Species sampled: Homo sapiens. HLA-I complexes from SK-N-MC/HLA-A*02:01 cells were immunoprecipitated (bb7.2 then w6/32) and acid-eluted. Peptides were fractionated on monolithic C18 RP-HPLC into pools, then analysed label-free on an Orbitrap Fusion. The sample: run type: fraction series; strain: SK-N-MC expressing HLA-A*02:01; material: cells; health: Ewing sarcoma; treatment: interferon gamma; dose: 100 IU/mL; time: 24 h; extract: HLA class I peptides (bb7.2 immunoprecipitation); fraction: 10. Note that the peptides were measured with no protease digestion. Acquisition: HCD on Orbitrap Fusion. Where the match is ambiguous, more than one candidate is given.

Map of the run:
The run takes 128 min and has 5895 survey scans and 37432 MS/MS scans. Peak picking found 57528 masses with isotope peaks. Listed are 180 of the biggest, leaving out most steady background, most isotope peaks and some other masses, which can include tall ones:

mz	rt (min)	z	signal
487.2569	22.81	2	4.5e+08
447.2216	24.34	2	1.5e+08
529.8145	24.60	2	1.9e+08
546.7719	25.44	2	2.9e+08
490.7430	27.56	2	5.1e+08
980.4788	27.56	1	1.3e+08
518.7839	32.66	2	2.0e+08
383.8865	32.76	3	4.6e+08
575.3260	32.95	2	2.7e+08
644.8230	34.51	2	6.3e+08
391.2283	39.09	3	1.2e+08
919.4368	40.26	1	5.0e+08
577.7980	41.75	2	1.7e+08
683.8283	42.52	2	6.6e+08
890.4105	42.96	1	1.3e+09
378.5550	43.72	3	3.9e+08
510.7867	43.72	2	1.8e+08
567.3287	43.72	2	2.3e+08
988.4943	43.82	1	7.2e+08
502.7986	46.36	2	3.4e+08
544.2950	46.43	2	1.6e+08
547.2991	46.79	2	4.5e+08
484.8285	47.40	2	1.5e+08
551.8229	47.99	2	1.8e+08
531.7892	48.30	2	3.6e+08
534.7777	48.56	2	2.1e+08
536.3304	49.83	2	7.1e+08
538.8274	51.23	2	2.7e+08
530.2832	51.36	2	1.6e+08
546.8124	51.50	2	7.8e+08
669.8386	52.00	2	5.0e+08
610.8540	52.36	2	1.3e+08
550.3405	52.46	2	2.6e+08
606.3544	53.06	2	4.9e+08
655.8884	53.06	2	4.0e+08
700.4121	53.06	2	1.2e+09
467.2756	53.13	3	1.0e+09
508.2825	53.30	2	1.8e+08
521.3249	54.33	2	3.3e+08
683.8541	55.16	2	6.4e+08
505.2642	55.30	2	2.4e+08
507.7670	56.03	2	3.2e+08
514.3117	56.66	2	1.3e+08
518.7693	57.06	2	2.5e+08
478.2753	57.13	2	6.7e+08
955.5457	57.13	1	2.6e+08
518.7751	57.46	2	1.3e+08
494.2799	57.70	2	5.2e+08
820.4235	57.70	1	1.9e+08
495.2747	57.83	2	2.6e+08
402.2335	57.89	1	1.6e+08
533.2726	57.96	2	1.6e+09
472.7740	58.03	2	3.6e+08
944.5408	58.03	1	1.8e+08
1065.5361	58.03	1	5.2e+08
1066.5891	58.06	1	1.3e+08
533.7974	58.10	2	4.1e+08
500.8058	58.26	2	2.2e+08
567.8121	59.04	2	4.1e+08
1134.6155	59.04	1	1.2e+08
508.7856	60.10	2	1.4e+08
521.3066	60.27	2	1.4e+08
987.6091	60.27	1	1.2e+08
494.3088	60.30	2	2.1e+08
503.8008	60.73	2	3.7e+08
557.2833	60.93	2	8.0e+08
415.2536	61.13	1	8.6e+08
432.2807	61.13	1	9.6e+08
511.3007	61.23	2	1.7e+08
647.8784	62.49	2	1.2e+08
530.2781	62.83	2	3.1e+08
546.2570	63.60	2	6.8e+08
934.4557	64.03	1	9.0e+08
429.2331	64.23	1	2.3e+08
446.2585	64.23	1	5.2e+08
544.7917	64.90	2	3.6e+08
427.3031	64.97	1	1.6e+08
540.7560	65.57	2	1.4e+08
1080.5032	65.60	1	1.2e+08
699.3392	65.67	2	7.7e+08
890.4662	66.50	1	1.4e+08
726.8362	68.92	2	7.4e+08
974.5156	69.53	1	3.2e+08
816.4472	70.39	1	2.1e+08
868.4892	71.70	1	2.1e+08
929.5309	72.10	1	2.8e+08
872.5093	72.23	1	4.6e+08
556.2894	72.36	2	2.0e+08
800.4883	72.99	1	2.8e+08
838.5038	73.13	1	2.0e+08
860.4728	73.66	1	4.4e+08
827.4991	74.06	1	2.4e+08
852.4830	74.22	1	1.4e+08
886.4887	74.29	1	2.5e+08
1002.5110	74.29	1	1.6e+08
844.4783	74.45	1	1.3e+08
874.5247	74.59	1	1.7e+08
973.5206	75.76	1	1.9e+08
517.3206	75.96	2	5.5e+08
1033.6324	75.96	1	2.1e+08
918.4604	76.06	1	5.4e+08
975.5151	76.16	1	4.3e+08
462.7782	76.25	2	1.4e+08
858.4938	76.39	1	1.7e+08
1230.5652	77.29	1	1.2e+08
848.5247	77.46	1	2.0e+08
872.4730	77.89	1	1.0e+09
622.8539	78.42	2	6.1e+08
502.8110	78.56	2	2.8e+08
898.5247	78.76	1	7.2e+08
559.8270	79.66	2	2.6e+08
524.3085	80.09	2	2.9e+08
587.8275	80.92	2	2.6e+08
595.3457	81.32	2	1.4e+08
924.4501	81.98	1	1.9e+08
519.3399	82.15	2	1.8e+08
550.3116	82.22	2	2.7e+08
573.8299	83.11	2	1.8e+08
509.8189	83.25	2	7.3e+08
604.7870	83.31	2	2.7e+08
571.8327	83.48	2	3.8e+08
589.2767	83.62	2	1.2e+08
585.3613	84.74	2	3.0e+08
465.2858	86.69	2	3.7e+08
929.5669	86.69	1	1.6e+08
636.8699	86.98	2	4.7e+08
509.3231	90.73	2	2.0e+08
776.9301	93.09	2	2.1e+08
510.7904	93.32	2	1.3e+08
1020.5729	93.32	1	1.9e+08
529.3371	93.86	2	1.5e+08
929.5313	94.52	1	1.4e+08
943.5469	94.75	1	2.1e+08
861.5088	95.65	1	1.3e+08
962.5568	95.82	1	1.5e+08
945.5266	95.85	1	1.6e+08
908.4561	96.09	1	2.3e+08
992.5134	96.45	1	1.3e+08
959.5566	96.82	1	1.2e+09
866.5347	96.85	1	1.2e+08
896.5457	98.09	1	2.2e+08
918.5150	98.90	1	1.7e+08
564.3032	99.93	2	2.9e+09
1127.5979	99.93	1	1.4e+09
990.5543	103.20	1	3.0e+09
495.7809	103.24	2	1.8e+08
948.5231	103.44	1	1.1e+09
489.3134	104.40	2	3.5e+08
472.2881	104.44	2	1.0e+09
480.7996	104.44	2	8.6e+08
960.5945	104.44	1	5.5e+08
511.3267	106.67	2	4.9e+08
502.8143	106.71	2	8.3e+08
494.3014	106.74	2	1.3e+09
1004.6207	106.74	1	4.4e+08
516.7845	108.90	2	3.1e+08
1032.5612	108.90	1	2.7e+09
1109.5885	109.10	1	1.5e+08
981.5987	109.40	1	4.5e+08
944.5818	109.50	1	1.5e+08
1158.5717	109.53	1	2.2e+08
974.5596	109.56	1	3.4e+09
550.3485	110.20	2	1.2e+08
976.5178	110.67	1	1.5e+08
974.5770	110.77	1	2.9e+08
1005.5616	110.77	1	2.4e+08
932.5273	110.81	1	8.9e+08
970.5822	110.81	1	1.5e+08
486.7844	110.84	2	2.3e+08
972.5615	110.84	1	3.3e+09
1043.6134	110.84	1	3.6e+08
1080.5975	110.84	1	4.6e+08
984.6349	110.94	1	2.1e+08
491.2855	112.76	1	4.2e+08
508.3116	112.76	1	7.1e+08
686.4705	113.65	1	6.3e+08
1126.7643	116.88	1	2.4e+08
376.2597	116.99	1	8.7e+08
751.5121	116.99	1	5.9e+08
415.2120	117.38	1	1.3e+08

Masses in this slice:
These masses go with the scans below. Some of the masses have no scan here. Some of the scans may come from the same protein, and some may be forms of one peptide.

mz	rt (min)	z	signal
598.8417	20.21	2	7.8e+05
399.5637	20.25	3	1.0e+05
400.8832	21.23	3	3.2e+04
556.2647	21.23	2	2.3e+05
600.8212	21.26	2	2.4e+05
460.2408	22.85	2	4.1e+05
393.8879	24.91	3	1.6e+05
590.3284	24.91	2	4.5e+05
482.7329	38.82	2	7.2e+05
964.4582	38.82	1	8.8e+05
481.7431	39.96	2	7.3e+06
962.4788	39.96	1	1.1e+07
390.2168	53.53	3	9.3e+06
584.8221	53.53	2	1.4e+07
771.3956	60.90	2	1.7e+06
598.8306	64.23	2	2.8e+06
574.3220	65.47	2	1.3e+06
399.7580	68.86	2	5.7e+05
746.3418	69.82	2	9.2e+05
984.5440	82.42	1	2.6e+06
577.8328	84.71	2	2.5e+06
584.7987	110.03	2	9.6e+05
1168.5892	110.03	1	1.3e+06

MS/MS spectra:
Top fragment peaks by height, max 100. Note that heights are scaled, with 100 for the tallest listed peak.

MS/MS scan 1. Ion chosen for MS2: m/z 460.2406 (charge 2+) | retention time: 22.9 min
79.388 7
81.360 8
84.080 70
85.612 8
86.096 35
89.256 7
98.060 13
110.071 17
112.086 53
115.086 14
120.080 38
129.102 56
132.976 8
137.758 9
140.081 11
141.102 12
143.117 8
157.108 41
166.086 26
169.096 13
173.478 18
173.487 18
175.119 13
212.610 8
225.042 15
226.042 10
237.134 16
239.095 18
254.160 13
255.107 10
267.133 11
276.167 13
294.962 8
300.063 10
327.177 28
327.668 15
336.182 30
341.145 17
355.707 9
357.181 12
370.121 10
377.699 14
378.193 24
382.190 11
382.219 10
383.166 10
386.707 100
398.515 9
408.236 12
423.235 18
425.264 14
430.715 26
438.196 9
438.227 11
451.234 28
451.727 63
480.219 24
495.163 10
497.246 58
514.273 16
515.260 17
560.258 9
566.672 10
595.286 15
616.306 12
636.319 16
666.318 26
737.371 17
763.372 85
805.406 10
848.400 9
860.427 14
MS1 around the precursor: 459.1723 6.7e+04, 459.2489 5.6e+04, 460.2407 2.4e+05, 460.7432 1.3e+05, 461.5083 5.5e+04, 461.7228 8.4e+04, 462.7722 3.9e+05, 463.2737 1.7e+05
Annotated peaks:
* 763.372 = y7
* 451.727 = parent-NH3²⁺
* 497.246 = b5
* 112.086 = R-NH3 immonium
* 120.080 = F immonium
* 327.177 = b6²⁺
* 451.234 = parent-H2O²⁺
* 166.086 = y1
* 666.318 = y6
* 480.219 = b5-NH3
* 423.235 = y3
* 737.371 = b7-NH3
* 341.145 = internal PAGD
* 237.134 = b2-NH3
* 636.319 = b6-NH3
* 595.286 = y5
* 377.699 = b7²⁺
* 254.160 = b2
* 267.133 = y2
* 382.190 = y7²⁺
* 382.219 = b4
Top hit: RPAGDRTF
Assignment confidence: 99%
Other contenders: nothing close
From: HLA class I histocompatibility antigen, B alpha chain (HLA-B, P01889)

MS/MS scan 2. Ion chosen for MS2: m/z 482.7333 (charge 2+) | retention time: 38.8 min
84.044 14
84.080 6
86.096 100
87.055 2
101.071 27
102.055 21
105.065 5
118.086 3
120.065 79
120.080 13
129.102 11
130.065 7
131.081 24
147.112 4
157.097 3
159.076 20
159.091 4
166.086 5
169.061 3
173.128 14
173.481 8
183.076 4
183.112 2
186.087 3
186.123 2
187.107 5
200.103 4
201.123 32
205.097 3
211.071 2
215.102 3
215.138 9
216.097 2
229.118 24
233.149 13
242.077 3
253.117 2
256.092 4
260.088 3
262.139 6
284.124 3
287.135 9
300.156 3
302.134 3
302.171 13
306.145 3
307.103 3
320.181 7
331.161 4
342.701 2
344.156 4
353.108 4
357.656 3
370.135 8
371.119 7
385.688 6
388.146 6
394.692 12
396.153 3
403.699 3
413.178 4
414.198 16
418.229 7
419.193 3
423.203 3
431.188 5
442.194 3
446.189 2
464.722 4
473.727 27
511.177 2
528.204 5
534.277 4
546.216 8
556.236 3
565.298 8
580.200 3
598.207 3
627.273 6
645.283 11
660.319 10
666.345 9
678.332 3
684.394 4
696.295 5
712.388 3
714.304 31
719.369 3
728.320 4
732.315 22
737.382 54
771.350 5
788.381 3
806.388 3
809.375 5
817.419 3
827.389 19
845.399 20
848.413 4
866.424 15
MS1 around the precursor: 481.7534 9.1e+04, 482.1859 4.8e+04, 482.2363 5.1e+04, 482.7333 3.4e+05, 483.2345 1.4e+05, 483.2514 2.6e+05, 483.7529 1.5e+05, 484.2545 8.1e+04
Annotated peaks:
* 86.096 = L/I immonium
* 120.065 = y1
* 201.123 = internal SL
* 714.304 = b8-H2O
* 473.727 = parent-H2O²⁺
* 101.071 = Q immonium
* 131.081 = a2
* 732.315 = b8
* 102.055 = y1-H2O
* 159.076 = b2
* 845.399 = b9
* 827.389 = b9-H2O
* 173.128 = internal SL-CO
* 84.044 = Q-NH3 immonium
* 233.149 = y2
* 302.171 = y3-H2O
* 645.283 = b7
* 660.319 = y7-H2O
* 287.135 = b3
* 215.138 = y2-H2O
* 546.216 = b6
* 320.181 = y3
* 388.146 = internal QGSD
* 627.273 = b7-H2O
* 187.107 = internal VS
* 528.204 = b6-H2O
* 431.188 = b5
* 200.103 = internal AQ
* 413.178 = b5-H2O
* 534.277 = y5
* 344.156 = b4
* 678.332 = y7
* 242.077 = internal GSD-H2O
* 186.087 = internal QG
* 284.124 = internal SDV-H2O
* 260.088 = internal GSD
* 806.388 = y8
* 215.102 = internal DV
* 788.381 = y8-H2O
* 302.134 = internal SDV
* 183.112 = internal SL-H2O
Top hit: SAQGSDVSLT
Assignment confidence: 99%
Other contenders: nothing close
From: HLA class I histocompatibility antigen, B alpha chain (HLA-B, P01889) (or a close relative)

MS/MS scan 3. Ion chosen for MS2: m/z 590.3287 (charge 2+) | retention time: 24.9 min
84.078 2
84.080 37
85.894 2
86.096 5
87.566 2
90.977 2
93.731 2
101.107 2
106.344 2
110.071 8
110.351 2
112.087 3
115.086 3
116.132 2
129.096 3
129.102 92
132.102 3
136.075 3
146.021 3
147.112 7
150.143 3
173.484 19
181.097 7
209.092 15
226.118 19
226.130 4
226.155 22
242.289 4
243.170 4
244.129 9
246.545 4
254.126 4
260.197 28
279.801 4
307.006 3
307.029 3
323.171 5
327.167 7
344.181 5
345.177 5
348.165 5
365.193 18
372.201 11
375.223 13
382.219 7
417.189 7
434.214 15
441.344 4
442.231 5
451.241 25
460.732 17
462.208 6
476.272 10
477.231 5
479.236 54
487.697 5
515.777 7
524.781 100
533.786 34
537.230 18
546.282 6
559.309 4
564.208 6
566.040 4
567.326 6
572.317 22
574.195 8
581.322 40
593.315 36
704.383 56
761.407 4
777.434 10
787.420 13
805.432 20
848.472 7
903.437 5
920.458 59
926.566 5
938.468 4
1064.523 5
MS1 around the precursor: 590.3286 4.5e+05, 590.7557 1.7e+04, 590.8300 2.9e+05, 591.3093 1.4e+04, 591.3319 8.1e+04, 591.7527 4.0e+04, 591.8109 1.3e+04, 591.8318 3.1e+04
Annotated peaks:
* 524.781 = b9²⁺
* 920.458 = b8
* 704.383 = b6
* 479.236 = b4
* 581.322 = parent-H2O²⁺
* 84.080 = K-NH3 immonium
* 260.197 = y2
* 451.241 = a4
* 226.155 = internal PK
* 805.432 = b7
* 365.193 = b3
* 460.732 = b8²⁺
* 209.092 = b2
* 375.223 = y3
* 787.420 = b7-H2O
* 777.434 = a7
* 476.272 = y4
* 244.129 = internal DK
* 181.097 = a2
* 327.167 = internal KTD-H2O
* 515.777 = b9-H2O²⁺
* 462.208 = b4-NH3
* 345.177 = internal KTD
* 442.231 = internal PKTD
* 344.181 = b6-NH3²⁺
* 903.437 = b8-NH3
* 348.165 = b3-NH3
* 86.096 = L/I immonium
* 243.170 = y2-NH3
* 132.102 = y1
* 112.087 = R-NH3 immonium
* 101.107 = K immonium
Top hit: [Gln->pyro-Glu]-QPRNPKTDKL
Assignment confidence: 99%
Other contenders: nothing close
From: Sodium/potassium-transporting ATPase subunit alpha-1 (ATP1A1, P05023)

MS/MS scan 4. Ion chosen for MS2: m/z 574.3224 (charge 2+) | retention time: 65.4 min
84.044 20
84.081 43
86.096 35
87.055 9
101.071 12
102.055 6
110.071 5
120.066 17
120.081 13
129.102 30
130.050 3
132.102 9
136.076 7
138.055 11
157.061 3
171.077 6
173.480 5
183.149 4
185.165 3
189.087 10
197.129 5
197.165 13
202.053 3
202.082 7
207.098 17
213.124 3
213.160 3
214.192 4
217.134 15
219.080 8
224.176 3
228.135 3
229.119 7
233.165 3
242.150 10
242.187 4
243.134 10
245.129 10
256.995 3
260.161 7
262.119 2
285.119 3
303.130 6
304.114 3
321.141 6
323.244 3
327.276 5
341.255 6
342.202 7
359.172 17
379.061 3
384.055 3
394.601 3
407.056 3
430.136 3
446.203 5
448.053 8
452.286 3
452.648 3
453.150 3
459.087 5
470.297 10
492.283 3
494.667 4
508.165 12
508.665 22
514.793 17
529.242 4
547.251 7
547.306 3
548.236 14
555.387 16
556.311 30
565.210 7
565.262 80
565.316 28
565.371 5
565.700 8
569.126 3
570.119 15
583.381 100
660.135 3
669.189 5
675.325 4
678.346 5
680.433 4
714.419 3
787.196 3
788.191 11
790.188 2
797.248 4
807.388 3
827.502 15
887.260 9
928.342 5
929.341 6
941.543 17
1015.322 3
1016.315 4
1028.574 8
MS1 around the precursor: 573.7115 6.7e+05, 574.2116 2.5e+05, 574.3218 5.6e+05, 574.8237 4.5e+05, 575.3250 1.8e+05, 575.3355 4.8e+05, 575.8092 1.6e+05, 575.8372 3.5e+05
Annotated peaks:
* 583.381 = b5
* 565.262 = y5
* 84.081 = K-NH3 immonium
* 86.096 = L/I immonium
* 565.316 = parent-H2O²⁺
* 84.044 = E-H2O immonium
* 207.098 = y2
* 514.793 = b9²⁺
* 359.172 = internal PFN
* 120.066 = y1
* 941.543 = b8
* 555.387 = a5
* 217.134 = internal PF-CO
* 827.502 = b7
* 548.236 = y5-NH3
* 120.081 = F immonium
* 470.297 = b4
* 243.134 = internal EI
* 189.087 = y2-H2O
* 245.129 = internal PF
* 87.055 = N immonium
* 1028.574 = b9
* 229.119 = internal VE
* 202.082 = internal NS
* 547.251 = y5-H2O
* 342.202 = internal IVE
* 303.130 = y3-H2O
* 102.055 = y1-H2O
* 341.255 = b3
* 321.141 = y3
* 678.346 = y6
* 446.203 = internal PFNS
* 565.371 = b5-H2O
* 242.187 = b2
* 680.433 = b6
* 214.192 = a2
* 323.244 = b3-H2O
* 224.176 = b2-H2O
* 185.165 = internal IV-CO
* 452.286 = b4-H2O
* 304.114 = y3-NH3
* 213.160 = internal IV
* 807.388 = y7
* 262.119 = internal FN
Top hit: KIVEIPFNST
Assignment confidence: 99%
Other contenders: nothing close
From: Sodium/potassium-transporting ATPase subunit alpha-1 (ATP1A1, P05023)

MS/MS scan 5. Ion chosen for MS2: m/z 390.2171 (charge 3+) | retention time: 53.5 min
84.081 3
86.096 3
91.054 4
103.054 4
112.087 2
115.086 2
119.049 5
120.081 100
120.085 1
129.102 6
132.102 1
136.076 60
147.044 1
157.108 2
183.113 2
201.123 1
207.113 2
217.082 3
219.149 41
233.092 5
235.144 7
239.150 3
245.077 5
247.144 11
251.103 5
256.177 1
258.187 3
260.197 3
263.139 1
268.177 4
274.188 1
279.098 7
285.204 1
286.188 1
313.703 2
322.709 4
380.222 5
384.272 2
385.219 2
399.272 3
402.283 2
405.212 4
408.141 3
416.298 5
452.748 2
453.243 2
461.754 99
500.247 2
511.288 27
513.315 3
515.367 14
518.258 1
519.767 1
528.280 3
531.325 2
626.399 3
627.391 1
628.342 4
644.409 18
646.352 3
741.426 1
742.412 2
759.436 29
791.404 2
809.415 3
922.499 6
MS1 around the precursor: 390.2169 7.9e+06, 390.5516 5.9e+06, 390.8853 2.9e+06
Annotated peaks:
* 120.081 = F immonium
* 461.754 = y7²⁺
* 136.076 = Y immonium
* 219.149 = a2
* 759.436 = y6
* 511.288 = y8²⁺
* 644.409 = y5
* 515.367 = y4
* 247.144 = b2
* 279.098 = internal YD
* 235.144 = internal VY-CO
* 922.499 = y7
* 245.077 = internal DE
* 251.103 = internal YD-CO
* 380.222 = y6²⁺
* 416.298 = y3
* 322.709 = y5²⁺
* 86.096 = L/I immonium
* 513.315 = internal EVRK
* 399.272 = y3-NH3
* 260.197 = y2
* 258.187 = y4²⁺
* 217.082 = internal DE-CO
* 408.141 = internal YDE
* 84.081 = K-NH3 immonium
* 626.399 = y5-H2O
* 384.272 = internal VRK
* 313.703 = y5-H2O²⁺
* 453.243 = y7-NH3²⁺
* 500.247 = internal DEVR
* 452.748 = y7-H2O²⁺
* 112.087 = R-NH3 immonium
* 742.412 = y6-NH3
* 385.219 = internal EVR
* 256.177 = internal VR
* 263.139 = internal VY
* 285.204 = internal RK
* 132.102 = y1
* 741.426 = y6-H2O
Top hit: FVYDEVRKL
Assignment confidence: 99%
Other contenders: nothing close
From: Sodium/potassium-transporting ATPase subunit alpha-1 (ATP1A1, P05023)

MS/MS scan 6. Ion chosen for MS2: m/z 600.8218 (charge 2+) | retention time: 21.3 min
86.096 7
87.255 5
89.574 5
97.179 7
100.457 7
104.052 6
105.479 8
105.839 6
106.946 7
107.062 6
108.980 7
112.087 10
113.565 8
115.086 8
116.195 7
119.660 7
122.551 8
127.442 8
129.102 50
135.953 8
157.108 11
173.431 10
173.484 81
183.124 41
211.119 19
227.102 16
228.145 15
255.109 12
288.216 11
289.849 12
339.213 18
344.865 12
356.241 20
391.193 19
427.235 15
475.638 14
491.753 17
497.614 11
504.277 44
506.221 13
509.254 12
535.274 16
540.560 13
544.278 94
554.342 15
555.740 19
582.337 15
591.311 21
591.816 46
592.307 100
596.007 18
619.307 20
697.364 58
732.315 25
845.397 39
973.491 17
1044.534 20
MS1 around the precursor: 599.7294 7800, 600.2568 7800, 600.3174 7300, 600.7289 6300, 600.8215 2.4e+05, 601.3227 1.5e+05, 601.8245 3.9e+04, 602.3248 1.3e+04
Annotated peaks:
* 592.307 = parent-NH3²⁺
* 697.364 = b6
* 591.816 = parent-H2O²⁺
* 504.277 = y4
* 845.397 = y7
* 356.241 = b3
* 619.307 = y5
* 1044.534 = y9
* 211.119 = b2-NH3
* 339.213 = b3-NH3
* 491.753 = b8²⁺
* 973.491 = y8
* 535.274 = b9²⁺
* 227.102 = internal PE
* 427.235 = b7²⁺
* 582.337 = b5
* 554.342 = a5
* 228.145 = b2
* 112.087 = R-NH3 immonium
* 86.096 = L/I immonium
Top hit: RAKPEDRESL
Assignment confidence: 99%
Other contenders: nothing close
From: Mitochondrial ubiquitin ligase activator of NFKB 1 (MUL1, Q969V5)

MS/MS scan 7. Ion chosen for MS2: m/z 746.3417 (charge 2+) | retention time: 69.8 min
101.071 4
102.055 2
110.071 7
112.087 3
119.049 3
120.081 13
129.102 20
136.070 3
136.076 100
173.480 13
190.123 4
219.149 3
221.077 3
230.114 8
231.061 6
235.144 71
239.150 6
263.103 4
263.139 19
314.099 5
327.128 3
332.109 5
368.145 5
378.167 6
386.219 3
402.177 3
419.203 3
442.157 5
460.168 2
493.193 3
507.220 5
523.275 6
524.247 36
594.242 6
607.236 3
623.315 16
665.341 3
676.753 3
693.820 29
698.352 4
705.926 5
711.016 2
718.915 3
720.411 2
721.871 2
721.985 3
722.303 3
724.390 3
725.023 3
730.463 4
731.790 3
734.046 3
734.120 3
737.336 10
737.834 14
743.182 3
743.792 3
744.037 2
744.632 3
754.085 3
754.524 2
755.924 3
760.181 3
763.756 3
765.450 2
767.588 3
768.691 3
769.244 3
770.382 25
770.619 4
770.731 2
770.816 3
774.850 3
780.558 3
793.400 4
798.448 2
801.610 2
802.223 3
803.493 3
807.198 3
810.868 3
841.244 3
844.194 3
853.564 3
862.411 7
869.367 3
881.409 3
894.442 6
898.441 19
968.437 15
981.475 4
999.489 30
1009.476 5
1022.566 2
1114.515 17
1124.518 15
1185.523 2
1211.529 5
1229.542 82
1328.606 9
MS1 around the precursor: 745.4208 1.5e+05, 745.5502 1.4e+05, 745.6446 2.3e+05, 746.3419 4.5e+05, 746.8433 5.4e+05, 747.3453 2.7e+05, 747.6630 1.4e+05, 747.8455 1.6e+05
Annotated peaks:
* 136.076 = Y immonium
* 1229.542 = y10
* 235.144 = a2
* 524.247 = y4
* 999.489 = y8
* 693.820 = b11²⁺
* 770.382 = y6
* 263.139 = b2
* 898.441 = y7
* 1114.515 = y9
* 623.315 = y5
* 968.437 = b8
* 737.834 = parent-NH3²⁺
* 120.081 = F immonium
* 737.336 = parent-H2O²⁺
* 1328.606 = y11
* 230.114 = internal TQ
* 594.242 = b5
* 378.167 = b3
* 231.061 = internal DD
* 1211.529 = y10-H2O
* 314.099 = internal DDT-H2O
* 368.145 = y3
* 332.109 = internal DDT
* 507.220 = y4-NH3
* 263.103 = internal FD
* 101.071 = Q immonium
* 981.475 = y8-H2O
* 493.193 = b4
* 881.409 = y7-NH3
* 869.367 = b7
* 419.203 = internal RFD
* 221.077 = y2
* 112.087 = R-NH3 immonium
* 722.303 = b6
* 460.168 = internal DDTQ
Top hit: YVDDTQFVRFDS
Assignment confidence: 99%
Other contenders: nothing close
From: HLA class I histocompatibility antigen, B alpha chain (HLA-B, P01889) (or a close relative)

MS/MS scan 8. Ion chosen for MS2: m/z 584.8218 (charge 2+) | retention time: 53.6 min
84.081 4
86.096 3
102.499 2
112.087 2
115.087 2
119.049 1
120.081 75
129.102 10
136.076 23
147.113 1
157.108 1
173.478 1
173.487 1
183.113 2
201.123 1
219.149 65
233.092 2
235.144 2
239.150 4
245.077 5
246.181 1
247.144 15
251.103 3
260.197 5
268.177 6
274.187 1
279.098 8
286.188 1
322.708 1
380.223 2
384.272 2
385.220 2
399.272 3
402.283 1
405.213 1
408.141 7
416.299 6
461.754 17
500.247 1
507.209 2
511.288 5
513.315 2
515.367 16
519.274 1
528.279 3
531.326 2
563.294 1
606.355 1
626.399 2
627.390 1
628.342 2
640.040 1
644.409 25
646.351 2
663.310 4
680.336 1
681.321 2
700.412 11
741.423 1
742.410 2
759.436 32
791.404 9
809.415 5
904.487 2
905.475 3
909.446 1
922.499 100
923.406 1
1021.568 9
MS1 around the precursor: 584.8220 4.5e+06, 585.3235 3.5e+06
The same neutral mass as scan 5, in a different charge state and at about the same time. Shared peaks include that scan's y4, y5, y5²⁺, y6, y6²⁺, y7, y7²⁺ and y8²⁺.
Annotated peaks:
* 922.499 = y7
* 120.081 = F immonium
* 219.149 = a2
* 759.436 = y6
* 644.409 = y5
* 136.076 = Y immonium
* 461.754 = y7²⁺
* 515.367 = y4
* 247.144 = b2
* 1021.568 = y8
* 279.098 = internal YD
* 408.141 = internal YDE
* 416.299 = y3
* 245.077 = internal DE
* 511.288 = y8²⁺
* 260.197 = y2
* 84.081 = K-NH3 immonium
* 251.103 = internal YD-CO
* 399.272 = y3-NH3
* 86.096 = L/I immonium
* 905.475 = y7-NH3
* 904.487 = y7-H2O
* 513.315 = internal EVRK
* 626.399 = y5-H2O
* 384.272 = internal VRK
* 742.410 = y6-NH3
* 385.220 = internal EVR
* 112.087 = R-NH3 immonium
* 380.223 = y6²⁺
* 507.209 = internal VYDE
* 500.247 = internal DEVR
* 909.446 = b7
* 322.708 = y5²⁺
* 741.423 = y6-H2O
* 519.274 = b8²⁺
Top hit: FVYDEVRKL
Assignment confidence: 99%
Other contenders: nothing close
From: Sodium/potassium-transporting ATPase subunit alpha-1 (ATP1A1, P05023)

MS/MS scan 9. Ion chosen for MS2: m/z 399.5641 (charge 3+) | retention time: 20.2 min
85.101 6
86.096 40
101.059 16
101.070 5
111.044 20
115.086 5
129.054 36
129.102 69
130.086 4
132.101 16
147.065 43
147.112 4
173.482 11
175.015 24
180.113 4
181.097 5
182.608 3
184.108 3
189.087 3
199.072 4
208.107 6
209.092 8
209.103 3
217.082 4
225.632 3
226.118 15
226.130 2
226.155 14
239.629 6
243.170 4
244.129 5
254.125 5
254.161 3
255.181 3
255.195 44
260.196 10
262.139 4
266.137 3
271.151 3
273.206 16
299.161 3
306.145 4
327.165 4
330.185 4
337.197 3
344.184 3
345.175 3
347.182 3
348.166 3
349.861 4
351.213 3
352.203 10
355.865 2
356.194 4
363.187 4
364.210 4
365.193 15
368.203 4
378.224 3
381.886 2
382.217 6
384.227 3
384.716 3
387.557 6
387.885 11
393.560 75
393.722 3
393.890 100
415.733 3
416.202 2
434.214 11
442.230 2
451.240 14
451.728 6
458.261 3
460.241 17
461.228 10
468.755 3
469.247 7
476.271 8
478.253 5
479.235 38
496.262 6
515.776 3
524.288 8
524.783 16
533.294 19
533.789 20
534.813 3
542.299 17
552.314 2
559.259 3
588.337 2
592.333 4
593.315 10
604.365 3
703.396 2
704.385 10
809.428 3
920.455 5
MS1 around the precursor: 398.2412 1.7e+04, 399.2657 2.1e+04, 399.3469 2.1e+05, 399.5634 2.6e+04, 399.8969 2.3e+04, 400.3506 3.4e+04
Against scan 3, this peptide measures about 17.03 Da heavier. Recurring here: scan 3's y1, y2 and y4. Moved by the same mass, divided by the ion's charge: scan 3's b2 to 226.118, b3 to 382.217, b4 to 496.262, b8²⁺ to 469.247, b9²⁺ to 533.294.
Annotated peaks:
* 393.890 = parent-NH3³⁺
* 393.560 = parent-H2O³⁺
* 86.096 = L/I immonium
* 479.235 = b4-NH3
* 533.294 = b9²⁺
* 460.241 = b8-H2O²⁺
* 524.783 = b9-NH3²⁺
* 132.101 = y1
* 226.118 = b2
* 365.193 = b3-NH3
* 226.155 = internal PK
* 593.315 = b5
* 260.196 = y2
* 352.203 = b6-H2O²⁺
* 704.385 = b6-NH3
* 524.288 = b9-H2O²⁺
* 209.092 = b2-NH3
* 476.271 = y4
* 469.247 = b8²⁺
* 496.262 = b4
* 208.107 = b2-H2O
* 382.217 = b3
* 239.629 = b4-H2O²⁺
* 478.253 = b4-H2O
* 101.070 = a1
* 920.455 = b8-NH3
* 244.129 = internal DK
* 327.165 = internal KTD-H2O
* 368.203 = internal PRN
* 199.072 = internal TD-H2O
* 243.170 = y2-NH3
* 364.210 = b3-H2O
* 217.082 = internal TD
* 351.213 = y6²⁺
* 182.608 = b3-H2O²⁺
* 458.261 = y4-H2O
* 604.365 = y5
* 345.175 = internal KTD
* 534.813 = y9²⁺
* 254.161 = internal PR
* 271.151 = internal RN
* 189.087 = internal TD-CO
* 442.230 = internal PKTD
* 703.396 = b6-H2O
Top hit: QPRNPKTDKL
Assignment confidence: 99%
Other contenders: nothing close
From: Sodium/potassium-transporting ATPase subunit alpha-1 (ATP1A1, P05023)

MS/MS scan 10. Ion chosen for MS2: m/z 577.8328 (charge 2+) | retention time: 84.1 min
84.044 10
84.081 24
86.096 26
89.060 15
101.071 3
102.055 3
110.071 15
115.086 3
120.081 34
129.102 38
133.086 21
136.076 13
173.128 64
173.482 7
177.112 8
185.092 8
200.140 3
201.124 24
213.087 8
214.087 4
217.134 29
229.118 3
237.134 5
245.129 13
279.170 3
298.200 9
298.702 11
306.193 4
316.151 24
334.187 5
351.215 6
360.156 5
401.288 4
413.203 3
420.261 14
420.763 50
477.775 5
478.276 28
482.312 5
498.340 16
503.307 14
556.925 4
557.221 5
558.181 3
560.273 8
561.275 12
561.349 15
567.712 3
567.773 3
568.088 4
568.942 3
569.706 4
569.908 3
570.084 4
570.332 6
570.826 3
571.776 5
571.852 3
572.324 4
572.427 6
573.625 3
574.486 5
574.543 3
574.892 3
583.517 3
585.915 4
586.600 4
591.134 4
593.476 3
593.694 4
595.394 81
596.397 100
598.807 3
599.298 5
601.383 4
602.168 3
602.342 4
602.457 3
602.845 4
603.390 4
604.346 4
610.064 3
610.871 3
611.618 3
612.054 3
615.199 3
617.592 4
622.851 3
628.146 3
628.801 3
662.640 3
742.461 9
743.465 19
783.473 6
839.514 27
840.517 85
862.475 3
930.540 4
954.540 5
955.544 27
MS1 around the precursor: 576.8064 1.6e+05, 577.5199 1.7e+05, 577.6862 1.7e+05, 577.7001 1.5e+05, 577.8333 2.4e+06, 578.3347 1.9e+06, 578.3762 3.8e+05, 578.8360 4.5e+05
Annotated peaks:
* 595.394 = y5
* 173.128 = a2
* 120.081 = F immonium
* 839.514 = y7
* 86.096 = L/I immonium
* 316.151 = b3
* 201.124 = b2
* 498.340 = y4
* 420.261 = y7²⁺
* 742.461 = y6
* 298.200 = y5²⁺
* 560.273 = b5
* 351.215 = internal PPR
* 954.540 = y8
* 360.156 = internal DPF
* 477.775 = y8²⁺
* 401.288 = y3
* 413.203 = b4
Top hit: SLDPFPPRIL
Assignment confidence: 99%
Other contenders: nothing close
From: Ataxin-2-like protein (ATXN2L, Q8WWM7)

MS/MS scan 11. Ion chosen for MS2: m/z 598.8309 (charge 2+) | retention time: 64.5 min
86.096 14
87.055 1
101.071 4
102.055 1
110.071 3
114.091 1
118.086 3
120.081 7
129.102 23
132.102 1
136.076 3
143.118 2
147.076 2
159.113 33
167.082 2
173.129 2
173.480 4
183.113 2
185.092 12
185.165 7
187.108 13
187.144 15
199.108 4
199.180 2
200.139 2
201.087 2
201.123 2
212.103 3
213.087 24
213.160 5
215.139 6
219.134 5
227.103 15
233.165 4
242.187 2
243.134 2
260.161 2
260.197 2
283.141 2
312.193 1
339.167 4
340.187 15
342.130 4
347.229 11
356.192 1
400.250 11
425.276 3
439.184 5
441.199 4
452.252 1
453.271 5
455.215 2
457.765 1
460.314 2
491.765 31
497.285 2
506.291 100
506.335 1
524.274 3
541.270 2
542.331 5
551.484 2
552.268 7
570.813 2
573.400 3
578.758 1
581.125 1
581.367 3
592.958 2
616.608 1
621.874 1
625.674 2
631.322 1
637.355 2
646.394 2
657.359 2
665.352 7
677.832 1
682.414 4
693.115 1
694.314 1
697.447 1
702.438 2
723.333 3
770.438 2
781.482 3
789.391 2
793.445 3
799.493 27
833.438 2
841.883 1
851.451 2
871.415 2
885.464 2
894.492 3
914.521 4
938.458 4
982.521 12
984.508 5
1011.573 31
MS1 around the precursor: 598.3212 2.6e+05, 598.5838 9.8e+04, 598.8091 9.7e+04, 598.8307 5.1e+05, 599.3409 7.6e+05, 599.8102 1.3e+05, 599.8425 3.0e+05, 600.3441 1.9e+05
Annotated peaks:
* 491.765 = y9²⁺
* 187.144 = a2
* 86.096 = L/I immonium
* 982.521 = y9
* 215.139 = b2
* 542.331 = y5
* 524.274 = b10-H2O²⁺
* 242.187 = y2-H2O
* 657.359 = y6
* 770.438 = y7
* 885.464 = y8
* 260.197 = y2
* 132.102 = y1
* 114.091 = y1-H2O
* 87.055 = N immonium
* 312.193 = b3
Top hit: TIPDIDPNAKL
Assignment confidence: 99%
Other contenders: nothing close
From: Coatomer subunit alpha (COPA, P53621)

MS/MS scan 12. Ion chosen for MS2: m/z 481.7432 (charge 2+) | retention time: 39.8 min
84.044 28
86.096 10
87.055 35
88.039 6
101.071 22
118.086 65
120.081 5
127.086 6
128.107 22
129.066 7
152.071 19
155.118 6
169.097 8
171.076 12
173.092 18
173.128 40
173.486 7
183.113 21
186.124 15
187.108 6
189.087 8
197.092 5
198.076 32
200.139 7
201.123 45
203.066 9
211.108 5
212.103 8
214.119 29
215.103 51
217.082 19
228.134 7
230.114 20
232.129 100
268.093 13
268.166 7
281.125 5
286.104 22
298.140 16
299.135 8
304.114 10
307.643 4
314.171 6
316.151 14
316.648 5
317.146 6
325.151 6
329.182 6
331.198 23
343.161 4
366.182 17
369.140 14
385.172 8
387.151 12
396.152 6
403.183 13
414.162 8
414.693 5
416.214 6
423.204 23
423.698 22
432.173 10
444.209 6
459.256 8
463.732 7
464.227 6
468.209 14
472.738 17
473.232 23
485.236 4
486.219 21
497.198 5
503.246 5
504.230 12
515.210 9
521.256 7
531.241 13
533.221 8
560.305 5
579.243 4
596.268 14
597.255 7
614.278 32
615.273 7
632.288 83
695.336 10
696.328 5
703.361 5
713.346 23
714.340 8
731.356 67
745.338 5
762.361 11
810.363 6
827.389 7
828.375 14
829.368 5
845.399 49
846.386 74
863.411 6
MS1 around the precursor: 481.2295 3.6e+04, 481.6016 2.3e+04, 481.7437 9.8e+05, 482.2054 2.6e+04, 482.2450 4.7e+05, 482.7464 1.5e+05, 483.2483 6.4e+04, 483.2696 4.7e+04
Annotated peaks:
* 232.129 = y2
* 632.288 = b6
* 846.386 = y8-NH3
* 731.356 = b7
* 118.086 = y1
* 215.103 = y2-NH3
* 845.399 = b8
* 201.123 = b2
* 173.128 = a2
* 87.055 = N immonium
* 614.278 = b6-H2O
* 214.119 = y2-H2O
* 84.044 = Q-NH3 immonium
* 331.198 = y3
* 713.346 = b7-H2O
* 473.232 = parent-NH3²⁺
* 101.071 = Q immonium
* 286.104 = internal TDS-H2O
* 183.113 = b2-H2O
* 486.219 = b5-H2O
* 230.114 = internal TQ
* 217.082 = internal TD
* 472.738 = parent-H2O²⁺
* 298.140 = b3-H2O
* 828.375 = b8-NH3
* 316.151 = b3
* 403.183 = b4
* 504.230 = b5
* 171.076 = internal ST-H2O
* 762.361 = y7
* 432.173 = internal DSTQ
* 304.114 = internal TDS
* 203.066 = internal DS
* 189.087 = internal ST
* 385.172 = b4-H2O
* 299.135 = internal STQ-H2O
* 212.103 = internal TQ-H2O
* 459.256 = y4
* 200.139 = internal QV-CO
* 827.389 = b8-H2O
* 228.134 = internal QV
* 416.214 = internal STQV
* 863.411 = y8
* 88.039 = D immonium
* 317.146 = internal STQ
* 329.182 = internal TQV
* 314.171 = y3-NH3
* 703.361 = a7
* 745.338 = y7-NH3
* 560.305 = y5
Top hit: VTDSTQVNV
Assignment confidence: 99%
Other contenders: nothing close
From: RCC1-like G exchanging factor-like protein (RCC1L, Q96I51)

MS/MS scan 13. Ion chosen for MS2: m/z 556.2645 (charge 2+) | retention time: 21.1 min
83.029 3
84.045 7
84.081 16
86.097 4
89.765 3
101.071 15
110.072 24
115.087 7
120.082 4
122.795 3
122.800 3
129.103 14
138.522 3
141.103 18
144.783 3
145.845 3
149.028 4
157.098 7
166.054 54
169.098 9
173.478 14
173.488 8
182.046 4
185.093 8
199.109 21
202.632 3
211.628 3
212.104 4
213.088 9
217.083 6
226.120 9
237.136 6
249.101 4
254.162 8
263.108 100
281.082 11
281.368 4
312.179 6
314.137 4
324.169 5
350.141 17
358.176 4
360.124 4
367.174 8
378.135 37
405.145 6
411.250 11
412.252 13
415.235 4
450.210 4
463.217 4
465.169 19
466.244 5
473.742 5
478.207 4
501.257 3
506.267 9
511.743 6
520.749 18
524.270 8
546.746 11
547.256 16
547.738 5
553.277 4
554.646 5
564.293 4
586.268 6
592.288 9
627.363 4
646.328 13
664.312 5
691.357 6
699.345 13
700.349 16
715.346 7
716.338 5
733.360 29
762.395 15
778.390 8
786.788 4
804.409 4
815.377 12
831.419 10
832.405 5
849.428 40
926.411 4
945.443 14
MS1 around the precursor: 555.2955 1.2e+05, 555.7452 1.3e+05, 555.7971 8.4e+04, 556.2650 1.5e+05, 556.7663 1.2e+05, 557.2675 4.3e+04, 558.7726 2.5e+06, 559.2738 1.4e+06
Annotated peaks:
* 263.108 = y2
* 166.054 = y1
* 849.428 = b8
* 110.072 = H immonium
* 199.109 = y2-CH4SO
* 520.749 = y9²⁺
* 141.103 = a2
* 350.141 = y3
* 762.395 = b7
* 101.071 = Q immonium
* 815.377 = y7
* 831.419 = b8-H2O
* 169.098 = b2
* 592.288 = internal PQTQH
* 226.120 = internal PQ
* 367.174 = internal TQH
* 524.270 = parent-CH4SO²⁺
* 185.093 = internal SP
* 84.045 = Q-NH3 immonium
* 157.098 = internal SP-CO
* 691.357 = internal PQTQHV
* 237.136 = internal HV
* 586.268 = y5
* 511.743 = y9-H2O²⁺
* 324.169 = internal HVS
* 832.405 = b8-NH3
* 466.244 = internal TQHV
* 473.742 = b9²⁺
* 463.217 = y8-H2O²⁺
* 926.411 = y8-NH3
* 358.176 = internal QTQ
Top hit: APQTQHVSPM[Oxidation]
Assignment confidence: 95%
Other contenders: nothing close
From: Elongation factor 1-delta (EEF1D, P29692)

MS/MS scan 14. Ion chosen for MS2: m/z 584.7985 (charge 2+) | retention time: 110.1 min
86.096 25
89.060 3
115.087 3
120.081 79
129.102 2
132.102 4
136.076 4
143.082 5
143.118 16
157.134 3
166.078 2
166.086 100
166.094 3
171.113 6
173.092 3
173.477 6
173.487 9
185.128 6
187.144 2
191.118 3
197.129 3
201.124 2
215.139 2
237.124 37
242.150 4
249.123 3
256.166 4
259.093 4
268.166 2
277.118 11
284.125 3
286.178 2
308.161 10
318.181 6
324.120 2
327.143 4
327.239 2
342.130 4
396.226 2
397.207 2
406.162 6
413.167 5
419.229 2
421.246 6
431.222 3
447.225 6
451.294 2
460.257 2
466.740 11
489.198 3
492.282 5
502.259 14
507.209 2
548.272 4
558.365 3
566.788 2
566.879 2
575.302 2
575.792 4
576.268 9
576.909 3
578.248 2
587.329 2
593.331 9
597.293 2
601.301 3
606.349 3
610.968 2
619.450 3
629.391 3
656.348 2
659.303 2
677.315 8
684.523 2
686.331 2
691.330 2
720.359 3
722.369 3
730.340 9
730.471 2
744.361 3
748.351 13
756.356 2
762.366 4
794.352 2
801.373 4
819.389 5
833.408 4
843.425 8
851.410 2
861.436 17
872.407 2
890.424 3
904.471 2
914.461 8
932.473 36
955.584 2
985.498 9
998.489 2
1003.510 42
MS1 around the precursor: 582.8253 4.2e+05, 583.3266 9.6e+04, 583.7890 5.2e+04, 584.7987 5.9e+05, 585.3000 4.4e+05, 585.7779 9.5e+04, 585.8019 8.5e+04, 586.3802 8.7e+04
Annotated peaks:
* 166.086 = y1
* 120.081 = F immonium
* 1003.510 = b10
* 237.124 = y2
* 932.473 = b9
* 86.096 = L/I immonium
* 861.436 = b8
* 143.118 = a2
* 748.351 = b7
* 277.118 = internal FE
* 308.161 = y3
* 985.498 = b10-H2O
* 576.268 = b5
* 593.331 = y6
* 730.340 = b7-H2O
* 843.425 = b8-H2O
* 677.315 = b6
* 914.461 = b9-H2O
* 171.113 = b2
* 406.162 = internal FEE
* 318.181 = b3
* 447.225 = b4
* 421.246 = y4
* 185.128 = internal AL
* 143.082 = internal AA
* 492.282 = y5
* 833.408 = y8-H2O
* 256.166 = internal ALA
* 548.272 = a5
* 575.792 = parent-H2O²⁺
* 259.093 = internal EE
* 249.123 = internal FE-CO
* 173.092 = internal TA
* 157.134 = internal AL-CO
* 115.087 = internal AA-CO
* 722.369 = y7
* 720.359 = a7
* 286.178 = internal TAL
* 998.489 = y9
* 659.303 = b6-H2O
* 268.166 = internal TAL-H2O
* 851.410 = y8
* 507.209 = internal FEET
* 419.229 = a4
Top hit: GLFEETALAAF
Assignment confidence: 99%
Other contenders: nothing close
From: Sodium/potassium-transporting ATPase subunit alpha-1 (ATP1A1, P05023) (or a close relative)

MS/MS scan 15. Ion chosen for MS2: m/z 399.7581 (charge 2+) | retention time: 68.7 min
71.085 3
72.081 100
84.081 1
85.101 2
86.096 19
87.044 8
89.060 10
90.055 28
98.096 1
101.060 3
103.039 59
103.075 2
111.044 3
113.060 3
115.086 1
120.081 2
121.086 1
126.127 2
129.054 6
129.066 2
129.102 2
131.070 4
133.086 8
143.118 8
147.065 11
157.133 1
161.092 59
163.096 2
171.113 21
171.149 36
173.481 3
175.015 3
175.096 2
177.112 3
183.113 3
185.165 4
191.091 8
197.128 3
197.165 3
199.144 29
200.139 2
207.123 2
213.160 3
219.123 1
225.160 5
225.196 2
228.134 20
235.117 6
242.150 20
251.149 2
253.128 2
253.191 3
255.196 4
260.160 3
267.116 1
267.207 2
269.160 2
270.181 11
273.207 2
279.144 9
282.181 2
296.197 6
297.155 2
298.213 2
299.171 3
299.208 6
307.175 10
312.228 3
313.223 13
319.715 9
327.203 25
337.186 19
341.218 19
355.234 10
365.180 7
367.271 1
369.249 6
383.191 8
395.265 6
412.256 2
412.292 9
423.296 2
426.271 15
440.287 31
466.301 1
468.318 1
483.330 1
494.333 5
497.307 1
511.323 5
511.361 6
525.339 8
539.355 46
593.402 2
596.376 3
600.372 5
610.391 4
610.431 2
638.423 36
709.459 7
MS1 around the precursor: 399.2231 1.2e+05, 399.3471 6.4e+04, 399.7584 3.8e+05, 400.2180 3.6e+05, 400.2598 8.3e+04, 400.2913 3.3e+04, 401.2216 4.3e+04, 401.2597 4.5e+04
Annotated peaks:
* 72.081 = V immonium
* 161.092 = y2
* 539.355 = b6
* 638.423 = b7
* 171.149 = a2
* 440.287 = b5
* 199.144 = b2
* 90.055 = y1
* 327.203 = internal GAVV
* 171.113 = internal IG
* 228.134 = internal GAV
* 242.150 = y3-H2O
* 341.218 = y4-H2O
* 86.096 = L/I immonium
* 270.181 = internal VIG
* 412.292 = a5
* 143.118 = internal IG-CO
* 709.459 = b8
* 511.361 = a6
* 369.249 = b4
* 600.372 = y7
* 185.165 = internal VI-CO
* 260.160 = y3
* 213.160 = internal VI
* 312.228 = b3
* 610.431 = a7
* 129.066 = internal GA
Top hit: VVIGAVVAA
Assignment confidence: 99%
Other contenders: nothing close
From: HLA class I histocompatibility antigen, B alpha chain (HLA-B, P01889)

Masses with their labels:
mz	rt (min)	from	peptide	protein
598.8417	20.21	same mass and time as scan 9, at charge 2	QPRNPKTDKL	ATP1A1
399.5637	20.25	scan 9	QPRNPKTDKL	ATP1A1
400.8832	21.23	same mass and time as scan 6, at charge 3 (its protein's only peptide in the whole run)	RAKPEDRESL	MUL1 (rests on one peptide)
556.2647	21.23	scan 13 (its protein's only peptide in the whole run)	APQTQHVSPM[Oxidation]	EEF1D (rests on one peptide)
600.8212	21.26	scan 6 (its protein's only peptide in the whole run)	RAKPEDRESL	MUL1 (rests on one peptide)
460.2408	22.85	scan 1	RPAGDRTF	HLA-B
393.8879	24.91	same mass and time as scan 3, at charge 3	[Gln->pyro-Glu]-QPRNPKTDKL	ATP1A1
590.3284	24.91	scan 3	[Gln->pyro-Glu]-QPRNPKTDKL	ATP1A1
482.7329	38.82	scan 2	SAQGSDVSLT	HLA-B (or a close relative)
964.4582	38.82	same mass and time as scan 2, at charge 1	SAQGSDVSLT	HLA-B (or a close relative)
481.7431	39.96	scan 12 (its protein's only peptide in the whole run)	VTDSTQVNV	RCC1L (rests on one peptide)
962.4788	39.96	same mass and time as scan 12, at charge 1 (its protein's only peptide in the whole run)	VTDSTQVNV	RCC1L (rests on one peptide)
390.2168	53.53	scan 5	FVYDEVRKL	ATP1A1
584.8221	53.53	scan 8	FVYDEVRKL	ATP1A1
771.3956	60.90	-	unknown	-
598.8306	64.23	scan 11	TIPDIDPNAKL	COPA
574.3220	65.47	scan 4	KIVEIPFNST	ATP1A1
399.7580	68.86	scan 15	VVIGAVVAA	HLA-B
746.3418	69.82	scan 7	YVDDTQFVRFDS	HLA-B (or a close relative)
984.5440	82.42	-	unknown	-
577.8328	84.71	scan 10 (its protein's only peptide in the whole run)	SLDPFPPRIL	ATXN2L (rests on one peptide)
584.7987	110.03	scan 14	GLFEETALAAF	ATP1A1 (or a close relative)
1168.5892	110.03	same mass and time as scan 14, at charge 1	GLFEETALAAF	ATP1A1 (or a close relative)

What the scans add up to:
- Scans 1, 2, 7 and 15: 4 peptides of HLA class I histocompatibility antigen, B alpha chain (HLA-B, P01889). These scans cover residues 51-62, 258-265, 321-329 and 352-361 of its 362 residues. 2 of the peptides could also come from a close relative.
- Scans 3, 4, 5, 8, 9 and 14: 4 peptides of Sodium/potassium-transporting ATPase subunit alpha-1 (ATP1A1, P05023). These scans cover residues 476-485, 835-844, 957-967 and 999-1007 of its 1023 residues. 1 of the peptides could also come from a close relative.